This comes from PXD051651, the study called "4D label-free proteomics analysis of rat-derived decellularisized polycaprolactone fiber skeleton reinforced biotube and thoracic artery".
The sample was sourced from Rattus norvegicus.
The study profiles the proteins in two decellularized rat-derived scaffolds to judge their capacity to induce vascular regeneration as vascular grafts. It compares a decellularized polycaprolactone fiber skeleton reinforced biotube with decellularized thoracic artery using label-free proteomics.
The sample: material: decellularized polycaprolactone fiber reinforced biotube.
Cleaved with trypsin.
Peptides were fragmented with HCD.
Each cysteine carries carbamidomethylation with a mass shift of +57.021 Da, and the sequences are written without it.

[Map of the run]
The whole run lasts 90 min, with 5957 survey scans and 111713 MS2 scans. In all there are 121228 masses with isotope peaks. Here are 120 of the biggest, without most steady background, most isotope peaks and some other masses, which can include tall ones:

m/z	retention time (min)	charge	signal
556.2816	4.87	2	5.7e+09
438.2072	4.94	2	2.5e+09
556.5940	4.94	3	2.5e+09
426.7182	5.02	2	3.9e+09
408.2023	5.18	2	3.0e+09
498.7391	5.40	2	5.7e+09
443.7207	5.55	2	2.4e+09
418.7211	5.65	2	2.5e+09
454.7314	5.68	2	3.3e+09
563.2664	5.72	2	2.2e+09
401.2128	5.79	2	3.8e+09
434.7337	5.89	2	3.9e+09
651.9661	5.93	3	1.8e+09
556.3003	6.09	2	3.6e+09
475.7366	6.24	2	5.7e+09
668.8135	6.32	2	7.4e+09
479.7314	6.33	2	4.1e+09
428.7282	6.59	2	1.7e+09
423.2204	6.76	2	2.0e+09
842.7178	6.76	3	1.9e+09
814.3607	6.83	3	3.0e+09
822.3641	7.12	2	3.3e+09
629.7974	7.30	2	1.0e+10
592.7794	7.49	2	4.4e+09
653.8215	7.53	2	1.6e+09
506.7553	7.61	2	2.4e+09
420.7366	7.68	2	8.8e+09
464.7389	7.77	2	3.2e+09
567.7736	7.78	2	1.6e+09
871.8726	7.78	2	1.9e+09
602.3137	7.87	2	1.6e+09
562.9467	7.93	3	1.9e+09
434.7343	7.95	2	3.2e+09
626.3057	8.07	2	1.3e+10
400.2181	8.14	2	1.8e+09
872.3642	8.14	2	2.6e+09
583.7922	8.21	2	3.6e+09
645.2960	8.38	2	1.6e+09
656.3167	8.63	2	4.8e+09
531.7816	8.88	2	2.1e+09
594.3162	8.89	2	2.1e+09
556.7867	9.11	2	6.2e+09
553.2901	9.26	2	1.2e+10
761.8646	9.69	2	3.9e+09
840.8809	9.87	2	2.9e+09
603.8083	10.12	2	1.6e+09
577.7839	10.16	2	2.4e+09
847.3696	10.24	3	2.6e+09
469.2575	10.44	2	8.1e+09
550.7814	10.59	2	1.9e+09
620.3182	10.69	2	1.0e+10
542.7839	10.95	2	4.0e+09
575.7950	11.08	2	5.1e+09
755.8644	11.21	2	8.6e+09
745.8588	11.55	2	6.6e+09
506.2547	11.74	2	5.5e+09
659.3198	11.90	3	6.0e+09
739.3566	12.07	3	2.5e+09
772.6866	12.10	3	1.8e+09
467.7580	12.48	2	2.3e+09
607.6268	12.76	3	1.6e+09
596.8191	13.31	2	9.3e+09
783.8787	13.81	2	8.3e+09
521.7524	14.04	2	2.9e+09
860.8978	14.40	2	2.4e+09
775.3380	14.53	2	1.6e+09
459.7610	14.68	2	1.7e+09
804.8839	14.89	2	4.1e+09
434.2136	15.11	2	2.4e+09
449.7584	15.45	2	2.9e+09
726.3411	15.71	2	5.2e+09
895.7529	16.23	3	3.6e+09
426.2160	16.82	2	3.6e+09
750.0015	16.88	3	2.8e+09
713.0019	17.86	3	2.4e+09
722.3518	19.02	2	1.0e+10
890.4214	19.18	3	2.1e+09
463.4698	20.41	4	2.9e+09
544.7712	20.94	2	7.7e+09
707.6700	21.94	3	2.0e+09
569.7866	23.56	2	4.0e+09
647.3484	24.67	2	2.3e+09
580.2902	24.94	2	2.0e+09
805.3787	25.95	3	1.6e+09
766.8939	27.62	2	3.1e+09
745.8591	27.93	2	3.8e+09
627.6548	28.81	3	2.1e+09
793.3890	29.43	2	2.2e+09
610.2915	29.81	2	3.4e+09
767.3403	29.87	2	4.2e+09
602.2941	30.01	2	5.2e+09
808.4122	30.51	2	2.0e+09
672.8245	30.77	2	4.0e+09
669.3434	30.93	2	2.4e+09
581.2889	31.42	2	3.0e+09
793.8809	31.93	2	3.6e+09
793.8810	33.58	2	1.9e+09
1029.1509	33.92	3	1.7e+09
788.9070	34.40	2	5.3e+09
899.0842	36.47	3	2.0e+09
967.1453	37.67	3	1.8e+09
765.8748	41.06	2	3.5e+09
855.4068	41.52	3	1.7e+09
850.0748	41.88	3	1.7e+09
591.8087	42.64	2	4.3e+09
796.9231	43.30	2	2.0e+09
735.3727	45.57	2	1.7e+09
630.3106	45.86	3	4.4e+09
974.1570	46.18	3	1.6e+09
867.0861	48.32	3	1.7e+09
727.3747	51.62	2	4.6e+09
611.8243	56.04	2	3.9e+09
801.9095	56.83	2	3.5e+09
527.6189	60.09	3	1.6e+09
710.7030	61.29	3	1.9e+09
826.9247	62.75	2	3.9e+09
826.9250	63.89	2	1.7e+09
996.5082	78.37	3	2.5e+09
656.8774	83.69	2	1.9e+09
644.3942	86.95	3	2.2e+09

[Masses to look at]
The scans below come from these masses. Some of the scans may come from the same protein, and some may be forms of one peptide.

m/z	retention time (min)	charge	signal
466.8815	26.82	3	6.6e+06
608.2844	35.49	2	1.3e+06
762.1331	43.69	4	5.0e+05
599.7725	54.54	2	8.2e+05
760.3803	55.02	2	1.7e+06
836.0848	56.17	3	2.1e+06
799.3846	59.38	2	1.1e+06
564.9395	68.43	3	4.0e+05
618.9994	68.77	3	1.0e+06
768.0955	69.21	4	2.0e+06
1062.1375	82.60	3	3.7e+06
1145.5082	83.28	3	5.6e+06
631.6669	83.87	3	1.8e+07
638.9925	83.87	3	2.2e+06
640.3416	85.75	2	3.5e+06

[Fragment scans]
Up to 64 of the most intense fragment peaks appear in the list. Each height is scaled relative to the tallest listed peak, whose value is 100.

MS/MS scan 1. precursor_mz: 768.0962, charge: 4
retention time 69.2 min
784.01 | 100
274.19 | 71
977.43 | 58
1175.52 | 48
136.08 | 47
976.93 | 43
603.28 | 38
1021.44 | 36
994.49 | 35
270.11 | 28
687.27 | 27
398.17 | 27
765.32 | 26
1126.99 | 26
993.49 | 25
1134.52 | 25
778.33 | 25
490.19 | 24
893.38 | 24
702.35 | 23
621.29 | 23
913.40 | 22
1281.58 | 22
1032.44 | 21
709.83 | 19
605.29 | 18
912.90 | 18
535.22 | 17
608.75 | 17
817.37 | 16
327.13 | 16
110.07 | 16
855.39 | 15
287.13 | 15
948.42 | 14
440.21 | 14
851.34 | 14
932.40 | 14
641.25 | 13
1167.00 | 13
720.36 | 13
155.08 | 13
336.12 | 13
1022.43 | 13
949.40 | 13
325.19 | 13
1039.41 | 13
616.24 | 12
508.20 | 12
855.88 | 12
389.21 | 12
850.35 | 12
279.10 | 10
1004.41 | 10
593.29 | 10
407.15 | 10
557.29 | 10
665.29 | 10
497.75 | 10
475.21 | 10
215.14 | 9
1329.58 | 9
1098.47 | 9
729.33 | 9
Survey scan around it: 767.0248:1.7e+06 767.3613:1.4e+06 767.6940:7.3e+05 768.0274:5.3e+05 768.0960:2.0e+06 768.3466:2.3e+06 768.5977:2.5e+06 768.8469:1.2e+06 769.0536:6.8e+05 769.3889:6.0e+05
Candidate: YDGATIVPGDQGADYQHFIQQCTDDVR
ID confidence: very high, 99%
Identified fragments:
* 110.07 = immonium H
* 136.08 = immonium Y
* 155.08 = PG internal
* 215.14 = TI internal
* 270.11 = PGD internal
* 274.19 = y2
* 279.10 = b2
* 336.12 = b3
* 389.21 = y3
* 398.17 = PGDQ internal
* 407.15 = b4
* 490.19 = b5-H2O
* 508.20 = b5
* 593.29 = a6
* 603.28 = b6-H2O
* 605.29 = y5
* 621.29 = b6
* 702.35 = b7-H2O
* 709.83 = y11^2
* 720.36 = b7
* 765.32 = y6
* 784.01 = y20^3
* 855.39 = y13^2
* 893.38 = y7
* 912.90 = y14^2
* 948.42 = y15^2
* 976.93 = y16^2
* 977.43 = y16^2 iso1
* 1004.41 = y8-NH3
* 1021.44 = y8
* 1032.44 = y17-NH3^2
* 1098.47 = y18^2
* 1126.99 = y19^2
* 1134.52 = y9
* 1167.00 = y20-NH3^2
* 1175.52 = y20^2
* 1281.58 = y10

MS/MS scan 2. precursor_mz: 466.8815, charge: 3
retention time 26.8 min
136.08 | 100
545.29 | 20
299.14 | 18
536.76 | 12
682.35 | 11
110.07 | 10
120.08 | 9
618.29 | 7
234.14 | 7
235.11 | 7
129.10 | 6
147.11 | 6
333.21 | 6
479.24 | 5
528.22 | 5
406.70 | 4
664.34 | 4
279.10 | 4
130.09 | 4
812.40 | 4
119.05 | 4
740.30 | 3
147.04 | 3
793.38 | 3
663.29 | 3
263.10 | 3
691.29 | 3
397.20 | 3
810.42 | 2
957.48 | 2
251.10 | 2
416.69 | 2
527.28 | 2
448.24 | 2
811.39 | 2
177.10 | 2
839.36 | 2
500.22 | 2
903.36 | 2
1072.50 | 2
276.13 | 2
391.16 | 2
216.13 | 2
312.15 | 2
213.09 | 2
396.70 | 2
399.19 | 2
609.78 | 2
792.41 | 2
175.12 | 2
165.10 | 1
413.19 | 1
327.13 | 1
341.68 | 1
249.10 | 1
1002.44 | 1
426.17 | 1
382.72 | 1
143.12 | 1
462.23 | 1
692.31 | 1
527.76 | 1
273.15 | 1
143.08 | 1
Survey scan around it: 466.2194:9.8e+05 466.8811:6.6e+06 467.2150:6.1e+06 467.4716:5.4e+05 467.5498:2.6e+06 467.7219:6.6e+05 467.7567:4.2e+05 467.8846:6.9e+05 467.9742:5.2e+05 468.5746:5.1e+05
Candidate: YYDFQHPDVSK
ID confidence: very high, 99%
Identified fragments:
* 110.07 = immonium H
* 120.08 = immonium F
* 129.10 = y1-H2O
* 130.09 = y1-NH3
* 136.08 = immonium Y
* 147.11 = y1
* 213.09 = PD internal
* 216.13 = y2-H2O
* 234.14 = y2
* 235.11 = DF-CO internal
* 251.10 = YD-CO internal
* 263.10 = DF internal
* 273.15 = y5^2
* 276.13 = FQ internal
* 279.10 = YD internal
* 299.14 = a2
* 312.15 = PDV internal
* 327.13 = b2
* 333.21 = y3
* 341.68 = y6^2
* 391.16 = DFQ internal
* 396.70 = y7-H2O^2
* 397.20 = y7-NH3^2
* 399.19 = PDVS internal
* 426.17 = YDF internal
* 448.24 = y4
* 479.24 = y8^2
* 527.28 = y5-H2O
* 527.76 = y9-H2O^2
* 528.22 = DFQH internal
* 536.76 = y9^2
* 545.29 = y5
* 609.78 = y10-NH3^2
* 618.29 = y10^2
* 664.34 = y6-H2O
* 682.35 = y6
* 793.38 = y7-NH3
* 810.42 = y7
* 957.48 = y8
* 1072.50 = y9

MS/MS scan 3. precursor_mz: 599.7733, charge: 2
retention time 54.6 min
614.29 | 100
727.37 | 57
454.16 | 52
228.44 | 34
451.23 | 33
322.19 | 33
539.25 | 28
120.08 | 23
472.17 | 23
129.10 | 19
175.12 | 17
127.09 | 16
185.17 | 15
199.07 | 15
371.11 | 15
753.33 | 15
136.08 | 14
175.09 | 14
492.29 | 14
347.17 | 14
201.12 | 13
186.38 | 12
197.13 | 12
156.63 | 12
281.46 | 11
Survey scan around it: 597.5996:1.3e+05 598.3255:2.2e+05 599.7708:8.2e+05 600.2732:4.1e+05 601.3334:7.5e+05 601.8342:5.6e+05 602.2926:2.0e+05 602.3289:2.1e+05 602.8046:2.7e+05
Candidate: [Gln->pyro-Glu]-QSDGTLYEFR
ID confidence: very high, 99%
Identified fragments:
* 120.08 = immonium F
* 136.08 = immonium Y
* 175.12 = y1
* 199.07 = b2
* 322.19 = y2
* 371.11 = b4
* 451.23 = y3
* 454.16 = b5-H2O
* 472.17 = b5
* 614.29 = y4
* 727.37 = y5

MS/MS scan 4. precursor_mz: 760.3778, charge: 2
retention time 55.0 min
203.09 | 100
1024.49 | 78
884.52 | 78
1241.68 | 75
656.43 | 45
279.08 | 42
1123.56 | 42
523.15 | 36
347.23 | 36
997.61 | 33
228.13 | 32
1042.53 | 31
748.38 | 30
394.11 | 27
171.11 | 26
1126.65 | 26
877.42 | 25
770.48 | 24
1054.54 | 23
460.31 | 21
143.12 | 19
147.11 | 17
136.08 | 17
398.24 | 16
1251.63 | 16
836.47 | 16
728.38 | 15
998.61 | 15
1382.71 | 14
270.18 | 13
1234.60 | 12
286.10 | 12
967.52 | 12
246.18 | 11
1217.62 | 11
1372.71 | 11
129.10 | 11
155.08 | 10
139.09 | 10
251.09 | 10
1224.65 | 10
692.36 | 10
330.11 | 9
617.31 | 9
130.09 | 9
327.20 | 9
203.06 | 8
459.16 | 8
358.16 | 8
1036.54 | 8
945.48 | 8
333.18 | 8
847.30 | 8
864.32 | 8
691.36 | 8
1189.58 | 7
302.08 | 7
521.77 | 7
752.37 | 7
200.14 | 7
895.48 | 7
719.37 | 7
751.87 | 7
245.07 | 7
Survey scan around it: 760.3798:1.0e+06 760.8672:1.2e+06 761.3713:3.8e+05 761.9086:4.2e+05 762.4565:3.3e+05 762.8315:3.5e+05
Candidate: M[Oxidation]MDEINNPVLTVK
ID confidence: moderate, 70%
Close rivals: MM[Oxidation]DEINNPVLTVK, very low, 25%
Identified fragments under the best match:
* 129.10 = y1-H2O
* 130.09 = y1-NH3
* 147.11 = y1
* 200.14 = IN-CO internal
* 228.13 = IN internal
* 246.18 = y2
* 251.09 = a2
* 279.08 = b2
* 330.11 = b3-CH4SO
* 347.23 = y3
* 358.16 = DEI internal
* 394.11 = b3
* 459.16 = b4-CH4SO
* 460.31 = y4
* 523.15 = b4
* 656.43 = y6
* 728.38 = precursor-CH4SO^2
* 751.87 = precursor-NH3^2
* 752.37 = precursor-NH3^2 iso1
* 770.48 = y7
* 847.30 = b7-NH3
* 864.32 = b7
* 884.52 = y8
* 997.61 = y9
* 1126.65 = y10
* 1224.65 = y11-NH3
* 1241.68 = y11
* 1372.71 = y12

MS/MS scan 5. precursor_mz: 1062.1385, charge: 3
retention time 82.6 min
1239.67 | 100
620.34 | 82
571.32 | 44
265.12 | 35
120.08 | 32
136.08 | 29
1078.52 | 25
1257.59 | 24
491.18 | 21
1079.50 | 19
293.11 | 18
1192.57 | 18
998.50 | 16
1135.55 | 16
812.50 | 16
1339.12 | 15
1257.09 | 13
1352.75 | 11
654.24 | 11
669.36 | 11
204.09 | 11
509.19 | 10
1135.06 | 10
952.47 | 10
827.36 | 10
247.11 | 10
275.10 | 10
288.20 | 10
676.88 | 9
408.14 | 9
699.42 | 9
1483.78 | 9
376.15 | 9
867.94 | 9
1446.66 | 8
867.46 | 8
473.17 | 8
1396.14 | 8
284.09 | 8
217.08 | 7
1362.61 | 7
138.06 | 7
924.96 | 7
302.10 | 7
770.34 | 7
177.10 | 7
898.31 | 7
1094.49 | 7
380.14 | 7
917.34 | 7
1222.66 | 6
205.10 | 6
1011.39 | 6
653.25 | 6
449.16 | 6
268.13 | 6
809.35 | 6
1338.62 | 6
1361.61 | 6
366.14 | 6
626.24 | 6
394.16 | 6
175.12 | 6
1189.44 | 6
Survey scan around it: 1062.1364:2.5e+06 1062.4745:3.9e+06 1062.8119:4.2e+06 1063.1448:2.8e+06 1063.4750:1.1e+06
Candidate: EYTDYEDLCFDSYMIPTNDLKPGELR
ID confidence: very high, 99%
Identified fragments:
* 120.08 = immonium F
* 136.08 = immonium Y
* 175.12 = y1
* 217.08 = TD internal
* 265.12 = a2
* 275.10 = b2-H2O
* 288.20 = y2
* 293.11 = b2
* 376.15 = b3-H2O
* 380.14 = YTD internal
* 394.16 = b3
* 408.14 = DYE internal
* 491.18 = b4-H2O
* 509.19 = b4
* 571.32 = y5
* 620.34 = y11^2
* 654.24 = b5-H2O
* 669.36 = PTNDLK internal
* 676.88 = y12^2
* 699.42 = y6
* 812.50 = y7
* 867.46 = y15^2
* 898.31 = b7-H2O
* 924.96 = y16^2
* 998.50 = y17^2
* 1011.39 = b8-H2O
* 1078.52 = y18^2
* 1135.06 = y19^2
* 1189.44 = b9
* 1192.57 = y20^2
* 1222.66 = y11-NH3
* 1239.67 = y11
* 1257.09 = y21^2
* 1257.59 = y21^2 iso1
* 1338.62 = y22^2
* 1339.12 = y22^2 iso1
* 1352.75 = y12
* 1396.14 = y23^2
* 1446.66 = y24^2
* 1483.78 = y13

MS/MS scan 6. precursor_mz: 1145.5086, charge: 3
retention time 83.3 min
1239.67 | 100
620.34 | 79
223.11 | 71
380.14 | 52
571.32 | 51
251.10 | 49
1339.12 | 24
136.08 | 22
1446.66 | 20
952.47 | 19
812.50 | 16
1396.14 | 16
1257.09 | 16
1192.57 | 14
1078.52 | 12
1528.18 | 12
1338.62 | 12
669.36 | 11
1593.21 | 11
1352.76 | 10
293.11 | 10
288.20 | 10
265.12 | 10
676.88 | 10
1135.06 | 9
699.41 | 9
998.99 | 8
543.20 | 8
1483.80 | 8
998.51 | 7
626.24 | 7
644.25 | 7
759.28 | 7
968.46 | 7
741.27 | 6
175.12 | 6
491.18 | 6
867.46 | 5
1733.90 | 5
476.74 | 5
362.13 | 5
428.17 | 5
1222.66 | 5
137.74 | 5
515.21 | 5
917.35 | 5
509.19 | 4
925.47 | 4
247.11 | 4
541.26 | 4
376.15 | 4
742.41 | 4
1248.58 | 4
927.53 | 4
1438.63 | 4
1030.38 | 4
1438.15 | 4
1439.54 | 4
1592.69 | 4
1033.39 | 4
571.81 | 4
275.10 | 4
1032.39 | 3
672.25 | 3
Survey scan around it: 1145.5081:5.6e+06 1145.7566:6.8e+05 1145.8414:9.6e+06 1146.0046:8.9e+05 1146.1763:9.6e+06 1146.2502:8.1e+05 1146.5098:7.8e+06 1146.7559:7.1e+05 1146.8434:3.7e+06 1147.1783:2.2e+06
Compared with scan 5, this peptide measures about 250.11 Da heavier. The peaks in common include that scan's y17^2, y18^2, y19^2, y20^2, y21^2, y22^2, y23^2 and y24^2. Shifted by that mass: scan 5's b4 to 759.28 (b6 here), b9 to 1439.54 (b11 here).
Candidate: SYEYTDYEDLCFDSYMIPTNDLKPGELR
ID confidence: very high, 99%
Identified fragments:
* 136.08 = immonium Y
* 175.12 = y1
* 223.11 = a2
* 247.11 = YT-H2O internal
* 251.10 = b2
* 265.12 = YT internal
* 275.10 = YE-H2O internal
* 288.20 = y2
* 293.11 = YE internal
* 362.13 = b3-H2O
* 380.14 = b3
* 509.19 = EYTD internal
* 541.26 = PTNDL internal
* 543.20 = b4
* 571.32 = y5
* 571.81 = y10^2
* 620.34 = y11^2
* 626.24 = b5-H2O
* 644.25 = b5
* 669.36 = PTNDLK internal
* 676.88 = y12^2
* 699.41 = y6
* 741.27 = b6-H2O
* 742.41 = y13^2
* 759.28 = b6
* 812.50 = y7
* 867.46 = y15^2
* 927.53 = y8
* 998.51 = y17^2
* 1033.39 = b8-H2O
* 1078.52 = y18^2
* 1135.06 = y19^2
* 1192.57 = y20^2
* 1222.66 = y11-NH3
* 1239.67 = y11
* 1248.58 = y21-NH3^2
* 1257.09 = y21^2
* 1338.62 = y22^2
* 1339.12 = y22^2 iso1
* 1352.76 = y12
* 1396.14 = y23^2
* 1438.15 = y24-NH3^2
* 1439.54 = b11
* 1446.66 = y24^2
* 1483.80 = y13
* 1528.18 = y25^2
* 1592.69 = y26^2
* 1733.90 = y15

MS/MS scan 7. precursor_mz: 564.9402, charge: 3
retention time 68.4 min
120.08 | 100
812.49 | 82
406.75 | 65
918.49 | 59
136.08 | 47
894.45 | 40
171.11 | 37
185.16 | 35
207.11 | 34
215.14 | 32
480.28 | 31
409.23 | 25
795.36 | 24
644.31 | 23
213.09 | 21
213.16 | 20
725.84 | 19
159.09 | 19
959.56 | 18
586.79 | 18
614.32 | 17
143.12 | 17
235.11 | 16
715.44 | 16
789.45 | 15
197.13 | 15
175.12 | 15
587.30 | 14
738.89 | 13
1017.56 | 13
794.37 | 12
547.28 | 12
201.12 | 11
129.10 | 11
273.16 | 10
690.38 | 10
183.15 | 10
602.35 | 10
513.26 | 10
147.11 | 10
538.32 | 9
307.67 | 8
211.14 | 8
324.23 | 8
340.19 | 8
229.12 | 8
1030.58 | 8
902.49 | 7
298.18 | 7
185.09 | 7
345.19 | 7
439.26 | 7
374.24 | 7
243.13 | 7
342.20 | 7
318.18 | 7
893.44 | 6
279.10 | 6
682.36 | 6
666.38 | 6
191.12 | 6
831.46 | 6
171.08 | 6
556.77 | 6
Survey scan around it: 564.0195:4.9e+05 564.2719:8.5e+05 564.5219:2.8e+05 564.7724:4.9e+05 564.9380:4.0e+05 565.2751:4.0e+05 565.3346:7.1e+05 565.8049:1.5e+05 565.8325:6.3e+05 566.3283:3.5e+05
Candidate: EIYDFMDELKPHR
ID confidence: very high, 99%
Identified fragments:
* 120.08 = immonium F
* 136.08 = immonium Y
* 175.12 = y1
* 215.14 = a2
* 243.13 = b2
* 409.23 = y3
* 513.26 = y8^2
* 586.79 = y9^2
* 644.31 = y10^2
* 725.84 = y11^2
Further peaks fit a co-eluting peptide: IVEVFEIGPK/2 at m/z 565.83, with y1 147.11, b2 213.16, b3 342.20, y6 690.38, y7 789.45, y8 918.49, y9 1017.56

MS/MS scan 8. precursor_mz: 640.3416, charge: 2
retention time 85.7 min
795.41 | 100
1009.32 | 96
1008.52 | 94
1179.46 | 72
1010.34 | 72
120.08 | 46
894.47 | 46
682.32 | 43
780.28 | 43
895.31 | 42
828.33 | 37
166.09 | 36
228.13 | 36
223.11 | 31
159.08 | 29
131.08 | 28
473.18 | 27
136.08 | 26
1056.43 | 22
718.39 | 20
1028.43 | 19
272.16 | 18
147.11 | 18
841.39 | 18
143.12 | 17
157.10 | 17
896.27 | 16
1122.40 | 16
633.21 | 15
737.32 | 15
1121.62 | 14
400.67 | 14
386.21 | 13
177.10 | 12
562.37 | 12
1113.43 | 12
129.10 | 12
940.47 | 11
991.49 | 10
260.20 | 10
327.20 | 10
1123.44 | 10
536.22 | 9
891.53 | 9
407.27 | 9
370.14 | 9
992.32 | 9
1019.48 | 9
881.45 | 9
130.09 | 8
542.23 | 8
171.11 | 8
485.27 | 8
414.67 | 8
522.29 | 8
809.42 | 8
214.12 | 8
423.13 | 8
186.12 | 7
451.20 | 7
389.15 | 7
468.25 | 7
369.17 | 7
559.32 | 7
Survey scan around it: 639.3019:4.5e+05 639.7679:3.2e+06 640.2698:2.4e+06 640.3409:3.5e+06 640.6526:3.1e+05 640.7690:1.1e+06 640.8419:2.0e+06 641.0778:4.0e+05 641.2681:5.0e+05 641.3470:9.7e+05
Candidate: SAINVLCDFLK
ID confidence: very high, 99%
Identified fragments:
* 120.08 = immonium F
* 129.10 = y1-H2O
* 130.09 = y1-NH3
* 131.08 = a2
* 147.11 = y1
* 159.08 = b2
* 260.20 = y2
* 272.16 = b3
* 327.20 = INV internal
* 369.17 = b4-NH3
* 386.21 = b4
* 389.15 = LCD internal
* 407.27 = y3
* 423.13 = CDF internal
* 468.25 = b5-NH3
* 485.27 = b5
* 522.29 = y4
* 536.22 = LCDF internal
* 682.32 = y5
* 795.41 = y6
* 894.47 = y7
* 991.49 = y8-NH3
* 1008.52 = y8
* 1121.62 = y9
Further peaks fit a co-eluting peptide: HVLVILTDMSSYAEALR/3 at m/z 640.01, with y5 559.32, b5 562.37, y7 809.42, b8 891.53

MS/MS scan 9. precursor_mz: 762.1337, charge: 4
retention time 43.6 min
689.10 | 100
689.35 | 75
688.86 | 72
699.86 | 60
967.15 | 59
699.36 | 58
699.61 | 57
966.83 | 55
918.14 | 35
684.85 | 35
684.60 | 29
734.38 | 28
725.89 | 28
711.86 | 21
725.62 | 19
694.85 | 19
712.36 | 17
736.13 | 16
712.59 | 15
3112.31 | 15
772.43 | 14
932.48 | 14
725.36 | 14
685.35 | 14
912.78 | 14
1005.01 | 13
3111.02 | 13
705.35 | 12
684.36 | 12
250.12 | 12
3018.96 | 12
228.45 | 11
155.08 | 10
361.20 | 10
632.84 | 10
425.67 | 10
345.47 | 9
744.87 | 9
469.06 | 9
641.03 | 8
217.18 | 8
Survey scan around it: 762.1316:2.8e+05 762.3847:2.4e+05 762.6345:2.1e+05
Candidate: unassigned

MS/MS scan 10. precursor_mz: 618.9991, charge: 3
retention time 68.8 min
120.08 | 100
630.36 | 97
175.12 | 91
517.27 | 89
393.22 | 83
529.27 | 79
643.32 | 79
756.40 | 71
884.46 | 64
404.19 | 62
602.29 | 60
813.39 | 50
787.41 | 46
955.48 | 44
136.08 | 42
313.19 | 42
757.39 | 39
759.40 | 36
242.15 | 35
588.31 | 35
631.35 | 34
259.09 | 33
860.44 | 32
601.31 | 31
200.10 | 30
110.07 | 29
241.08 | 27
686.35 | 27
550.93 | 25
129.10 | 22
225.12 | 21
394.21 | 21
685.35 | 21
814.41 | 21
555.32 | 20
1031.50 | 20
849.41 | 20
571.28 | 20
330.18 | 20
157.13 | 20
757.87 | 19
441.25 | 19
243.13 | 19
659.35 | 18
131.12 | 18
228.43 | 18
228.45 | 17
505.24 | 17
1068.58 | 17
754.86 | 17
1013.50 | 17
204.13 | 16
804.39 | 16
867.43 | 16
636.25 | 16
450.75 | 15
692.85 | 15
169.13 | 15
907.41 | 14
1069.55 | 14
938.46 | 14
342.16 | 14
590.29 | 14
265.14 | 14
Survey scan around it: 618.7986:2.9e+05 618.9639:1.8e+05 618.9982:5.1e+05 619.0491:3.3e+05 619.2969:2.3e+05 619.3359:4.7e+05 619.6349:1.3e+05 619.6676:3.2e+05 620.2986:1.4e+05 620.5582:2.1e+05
Candidate: IQAQFAQLAQLNPQER
ID confidence: very high, 99%
Identified fragments:
* 120.08 = immonium F
* 175.12 = y1
* 225.12 = b2-NH3
* 242.15 = b2
* 265.14 = y4^2
* 313.19 = b3
* 441.25 = b4
* 529.27 = y4
* 588.31 = b5
* 631.35 = a6
* 643.32 = y5
* 659.35 = b6
* 756.40 = y6
* 787.41 = b7
* 867.43 = y7-NH3
* 884.46 = y7
* 938.46 = y8-NH3
* 955.48 = y8
* 1068.58 = y9

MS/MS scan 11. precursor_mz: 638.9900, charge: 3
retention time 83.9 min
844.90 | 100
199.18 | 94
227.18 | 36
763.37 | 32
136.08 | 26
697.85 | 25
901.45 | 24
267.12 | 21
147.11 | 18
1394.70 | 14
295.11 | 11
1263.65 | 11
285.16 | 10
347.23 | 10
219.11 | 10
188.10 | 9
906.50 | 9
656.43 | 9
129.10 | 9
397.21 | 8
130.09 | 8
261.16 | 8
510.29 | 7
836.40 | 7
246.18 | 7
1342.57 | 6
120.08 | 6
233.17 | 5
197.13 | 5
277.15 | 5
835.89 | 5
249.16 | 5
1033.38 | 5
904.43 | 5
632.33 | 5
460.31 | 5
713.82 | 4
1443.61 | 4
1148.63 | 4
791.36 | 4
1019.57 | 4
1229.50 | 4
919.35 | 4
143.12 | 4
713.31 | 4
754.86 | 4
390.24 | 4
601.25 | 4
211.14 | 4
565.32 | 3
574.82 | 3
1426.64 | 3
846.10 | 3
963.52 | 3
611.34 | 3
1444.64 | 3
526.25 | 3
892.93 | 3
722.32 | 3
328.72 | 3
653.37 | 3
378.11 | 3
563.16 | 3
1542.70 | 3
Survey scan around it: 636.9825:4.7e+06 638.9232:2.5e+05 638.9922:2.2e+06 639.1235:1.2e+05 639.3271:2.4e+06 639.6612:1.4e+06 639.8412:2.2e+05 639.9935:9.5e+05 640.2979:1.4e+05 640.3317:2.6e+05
Candidate: no confident match

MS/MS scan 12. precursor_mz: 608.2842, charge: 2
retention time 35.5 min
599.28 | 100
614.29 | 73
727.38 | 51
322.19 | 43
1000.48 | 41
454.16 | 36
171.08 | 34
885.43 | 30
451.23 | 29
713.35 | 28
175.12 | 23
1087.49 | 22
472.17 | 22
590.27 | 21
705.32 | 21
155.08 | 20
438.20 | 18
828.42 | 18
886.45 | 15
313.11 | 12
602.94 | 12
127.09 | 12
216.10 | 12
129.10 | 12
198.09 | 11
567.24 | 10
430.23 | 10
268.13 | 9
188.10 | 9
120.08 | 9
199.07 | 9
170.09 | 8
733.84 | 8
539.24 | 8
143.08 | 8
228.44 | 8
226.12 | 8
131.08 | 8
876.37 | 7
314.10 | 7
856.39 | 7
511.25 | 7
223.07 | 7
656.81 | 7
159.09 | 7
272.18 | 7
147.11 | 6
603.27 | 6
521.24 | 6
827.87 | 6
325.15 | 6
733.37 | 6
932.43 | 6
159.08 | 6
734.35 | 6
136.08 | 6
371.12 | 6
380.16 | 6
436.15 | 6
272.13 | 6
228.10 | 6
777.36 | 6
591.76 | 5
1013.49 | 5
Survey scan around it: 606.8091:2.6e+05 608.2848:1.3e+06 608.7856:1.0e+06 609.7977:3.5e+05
Compared with scan 3, this peptide measures about 17.02 Da heavier. Recurring here: that scan's y1, y2, y3, y4 and y5. Shifted by that mass: scan 3's b2 to 216.10.
Candidate: QSDGTLYEFR
ID confidence: very high, 99%
Identified fragments:
* 120.08 = immonium F
* 131.08 = GT-CO internal
* 136.08 = immonium Y
* 159.08 = GT internal
* 175.12 = y1
* 188.10 = a2
* 198.09 = b2-H2O
* 199.07 = b2-NH3
* 216.10 = b2
* 313.11 = b3-H2O
* 314.10 = b3-NH3
* 322.19 = y2
* 371.12 = b4-NH3
* 451.23 = y3
* 472.17 = b5-NH3
* 599.28 = precursor-H2O^2
* 614.29 = y4
* 727.38 = y5
* 828.42 = y6
* 876.37 = b8-H2O
* 885.43 = y7
* 1000.48 = y8
* 1087.49 = y9

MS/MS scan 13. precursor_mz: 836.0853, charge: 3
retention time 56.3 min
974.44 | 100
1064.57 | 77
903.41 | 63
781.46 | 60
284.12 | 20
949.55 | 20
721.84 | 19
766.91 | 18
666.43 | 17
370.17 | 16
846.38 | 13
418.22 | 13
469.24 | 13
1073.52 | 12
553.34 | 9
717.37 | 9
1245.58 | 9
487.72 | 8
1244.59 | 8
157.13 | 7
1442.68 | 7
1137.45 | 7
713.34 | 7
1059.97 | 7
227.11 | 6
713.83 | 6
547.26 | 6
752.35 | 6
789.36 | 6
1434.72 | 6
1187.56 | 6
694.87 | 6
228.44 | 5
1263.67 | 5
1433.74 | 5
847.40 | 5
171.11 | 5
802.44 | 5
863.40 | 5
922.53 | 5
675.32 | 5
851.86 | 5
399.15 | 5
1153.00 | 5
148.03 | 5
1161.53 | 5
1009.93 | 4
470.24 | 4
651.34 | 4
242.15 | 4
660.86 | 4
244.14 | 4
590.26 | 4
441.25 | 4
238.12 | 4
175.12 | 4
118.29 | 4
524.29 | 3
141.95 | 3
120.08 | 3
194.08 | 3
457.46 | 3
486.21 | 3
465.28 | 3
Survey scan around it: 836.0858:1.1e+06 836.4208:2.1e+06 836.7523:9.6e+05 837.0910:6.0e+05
Candidate: SRPVILDPADPTGNVAGGNQEGWR
ID confidence: very high, 99%
Identified fragments:
* 171.11 = VA internal
* 175.12 = y1
* 227.11 = b2-NH3
* 244.14 = b2
* 284.12 = DPA internal
* 370.17 = PTGN internal
* 399.15 = DPAD internal
* 418.22 = y3
* 469.24 = PTGNV internal
* 487.72 = y9^2
* 524.29 = b10-NH3^2
* 547.26 = y4
* 553.34 = b5
* 651.34 = b13-H2O^2
* 666.43 = b6
* 675.32 = y5
* 713.34 = y14-NH3^2
* 717.37 = b14^2
* 721.84 = y14^2
* 766.91 = b15^2
* 781.46 = b7
* 789.36 = y6
* 802.44 = b16^2
* 846.38 = y7
* 863.40 = y17^2
* 903.41 = y8
* 949.55 = b9
* 974.44 = y9
* 1064.57 = b10
* 1073.52 = y10
* 1187.56 = y11
* 1244.59 = y12
* 1433.74 = b14
* 1442.68 = y14

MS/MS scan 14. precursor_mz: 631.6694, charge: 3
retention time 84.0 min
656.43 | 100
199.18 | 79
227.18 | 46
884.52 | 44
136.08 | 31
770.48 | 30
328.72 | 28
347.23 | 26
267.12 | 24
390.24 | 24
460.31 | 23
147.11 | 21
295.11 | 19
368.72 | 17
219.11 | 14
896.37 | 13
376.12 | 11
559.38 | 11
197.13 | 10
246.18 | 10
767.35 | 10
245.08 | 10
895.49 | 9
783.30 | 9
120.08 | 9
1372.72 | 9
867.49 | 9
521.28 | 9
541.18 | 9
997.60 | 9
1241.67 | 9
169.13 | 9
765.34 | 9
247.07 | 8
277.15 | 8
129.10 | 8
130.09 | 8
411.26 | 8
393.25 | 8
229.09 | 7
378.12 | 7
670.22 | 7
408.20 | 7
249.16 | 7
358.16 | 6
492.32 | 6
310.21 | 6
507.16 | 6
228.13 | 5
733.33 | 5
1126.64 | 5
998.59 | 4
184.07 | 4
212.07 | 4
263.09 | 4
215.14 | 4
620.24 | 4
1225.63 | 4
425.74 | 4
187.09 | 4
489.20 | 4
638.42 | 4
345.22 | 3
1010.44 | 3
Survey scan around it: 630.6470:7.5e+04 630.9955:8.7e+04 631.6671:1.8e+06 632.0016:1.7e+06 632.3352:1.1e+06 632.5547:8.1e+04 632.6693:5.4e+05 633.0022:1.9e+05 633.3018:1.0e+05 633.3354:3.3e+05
Candidate: ILYMMDEINNPVLTVK
ID confidence: very high, 99%
Identified fragments:
* 129.10 = y1-H2O
* 130.09 = y1-NH3
* 136.08 = immonium Y
* 147.11 = y1
* 169.13 = PV-CO internal
* 197.13 = PV internal
* 199.18 = a2
* 215.14 = LT internal
* 227.18 = b2
* 228.13 = IN internal
* 229.09 = NN internal
* 245.08 = DE internal
* 246.18 = y2
* 247.07 = MD internal
* 249.16 = LY-CO internal
* 263.09 = MM internal
* 267.12 = YM-CO internal
* 277.15 = LY internal
* 295.11 = YM internal
* 310.21 = PVL internal
* 328.72 = y6^2
* 347.23 = y3
* 358.16 = DEI internal
* 376.12 = MDE internal
* 378.12 = MMD internal
* 390.24 = b3
* 408.20 = LYM internal
* 411.26 = PVLT internal
* 460.31 = y4
* 489.20 = MDEI internal
* 507.16 = MMDE internal
* 521.28 = b4
* 541.18 = YMMD internal
* 559.38 = y5
* 638.42 = y6-H2O
* 656.43 = y6
* 767.35 = b6
* 770.48 = y7
* 867.49 = y8-NH3
* 884.52 = y8
* 997.60 = y9
* 1126.64 = y10
* 1241.67 = y11
* 1372.72 = y12

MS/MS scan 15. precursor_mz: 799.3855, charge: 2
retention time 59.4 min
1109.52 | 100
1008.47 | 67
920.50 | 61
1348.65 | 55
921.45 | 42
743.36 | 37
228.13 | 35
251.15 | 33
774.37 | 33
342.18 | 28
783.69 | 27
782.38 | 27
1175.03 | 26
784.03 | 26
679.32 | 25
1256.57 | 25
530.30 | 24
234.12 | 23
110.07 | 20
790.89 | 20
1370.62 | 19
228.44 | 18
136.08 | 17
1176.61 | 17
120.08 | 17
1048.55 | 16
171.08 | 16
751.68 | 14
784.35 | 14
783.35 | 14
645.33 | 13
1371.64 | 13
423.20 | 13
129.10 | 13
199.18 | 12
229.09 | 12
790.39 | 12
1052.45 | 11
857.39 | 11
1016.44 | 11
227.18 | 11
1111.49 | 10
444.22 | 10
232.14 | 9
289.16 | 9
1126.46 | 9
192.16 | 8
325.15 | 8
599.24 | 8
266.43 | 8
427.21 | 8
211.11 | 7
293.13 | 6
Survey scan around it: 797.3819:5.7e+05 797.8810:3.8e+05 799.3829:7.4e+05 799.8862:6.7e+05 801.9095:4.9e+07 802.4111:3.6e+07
Candidate: LNNFTSFEDQLNR
ID confidence: very high, 99%
Identified fragments:
* 120.08 = immonium F
* 211.11 = b2-NH3
* 228.13 = b2
* 289.16 = y2
* 325.15 = b3-NH3
* 342.18 = b3
* 530.30 = y4
* 645.33 = y5
* 774.37 = y6
* 790.39 = precursor-H2O^2
* 790.89 = precursor-H2O^2 iso1
* 921.45 = y7
* 1008.47 = y8
* 1109.52 = y9
* 1256.57 = y10
* 1370.62 = y11

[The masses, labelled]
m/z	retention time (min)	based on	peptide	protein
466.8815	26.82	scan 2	YYDFQHPDVSK	Oas1a
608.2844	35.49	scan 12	QSDGTLYEFR	Nipsnap3b
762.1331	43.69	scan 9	unknown	-
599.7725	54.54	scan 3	[Gln->pyro-Glu]-QSDGTLYEFR	Nipsnap3b
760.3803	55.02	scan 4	M[Oxidation]MDEINNPVLTVK (site uncertain)	Mt-co2
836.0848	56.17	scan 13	SRPVILDPADPTGNVAGGNQEGWR	Oas1a
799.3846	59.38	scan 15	LNNFTSFEDQLNR	Oas1a
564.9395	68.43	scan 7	EIYDFMDELKPHR	Ptdss2
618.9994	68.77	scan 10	IQAQFAQLAQLNPQER	Stat5b
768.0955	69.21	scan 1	YDGATIVPGDQGADYQHFIQQCTDDVR	Cotl1
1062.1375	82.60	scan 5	EYTDYEDLCFDSYMIPTNDLKPGELR	Mt-co2
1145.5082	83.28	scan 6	SYEYTDYEDLCFDSYMIPTNDLKPGELR	Mt-co2
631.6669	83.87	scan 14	ILYMMDEINNPVLTVK	Mt-co2
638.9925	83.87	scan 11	unknown	-
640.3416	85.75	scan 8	SAINVLCDFLK	Oas1a

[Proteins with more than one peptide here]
- Scans 2, 8, 13 and 15: 4 peptides of 2'-5'-oligoadenylate synthase 1A (Oas1a, Q05961). These scans cover residues 33-43, 83-95, 277-287 and 296-319 of its 358 residues.
- Scans 4, 5, 6 and 14: 4 peptides of Cytochrome c oxidase subunit 2 (Mt-co2, P00406). These scans cover residues 83-98 and 107-134 of its 227 residues.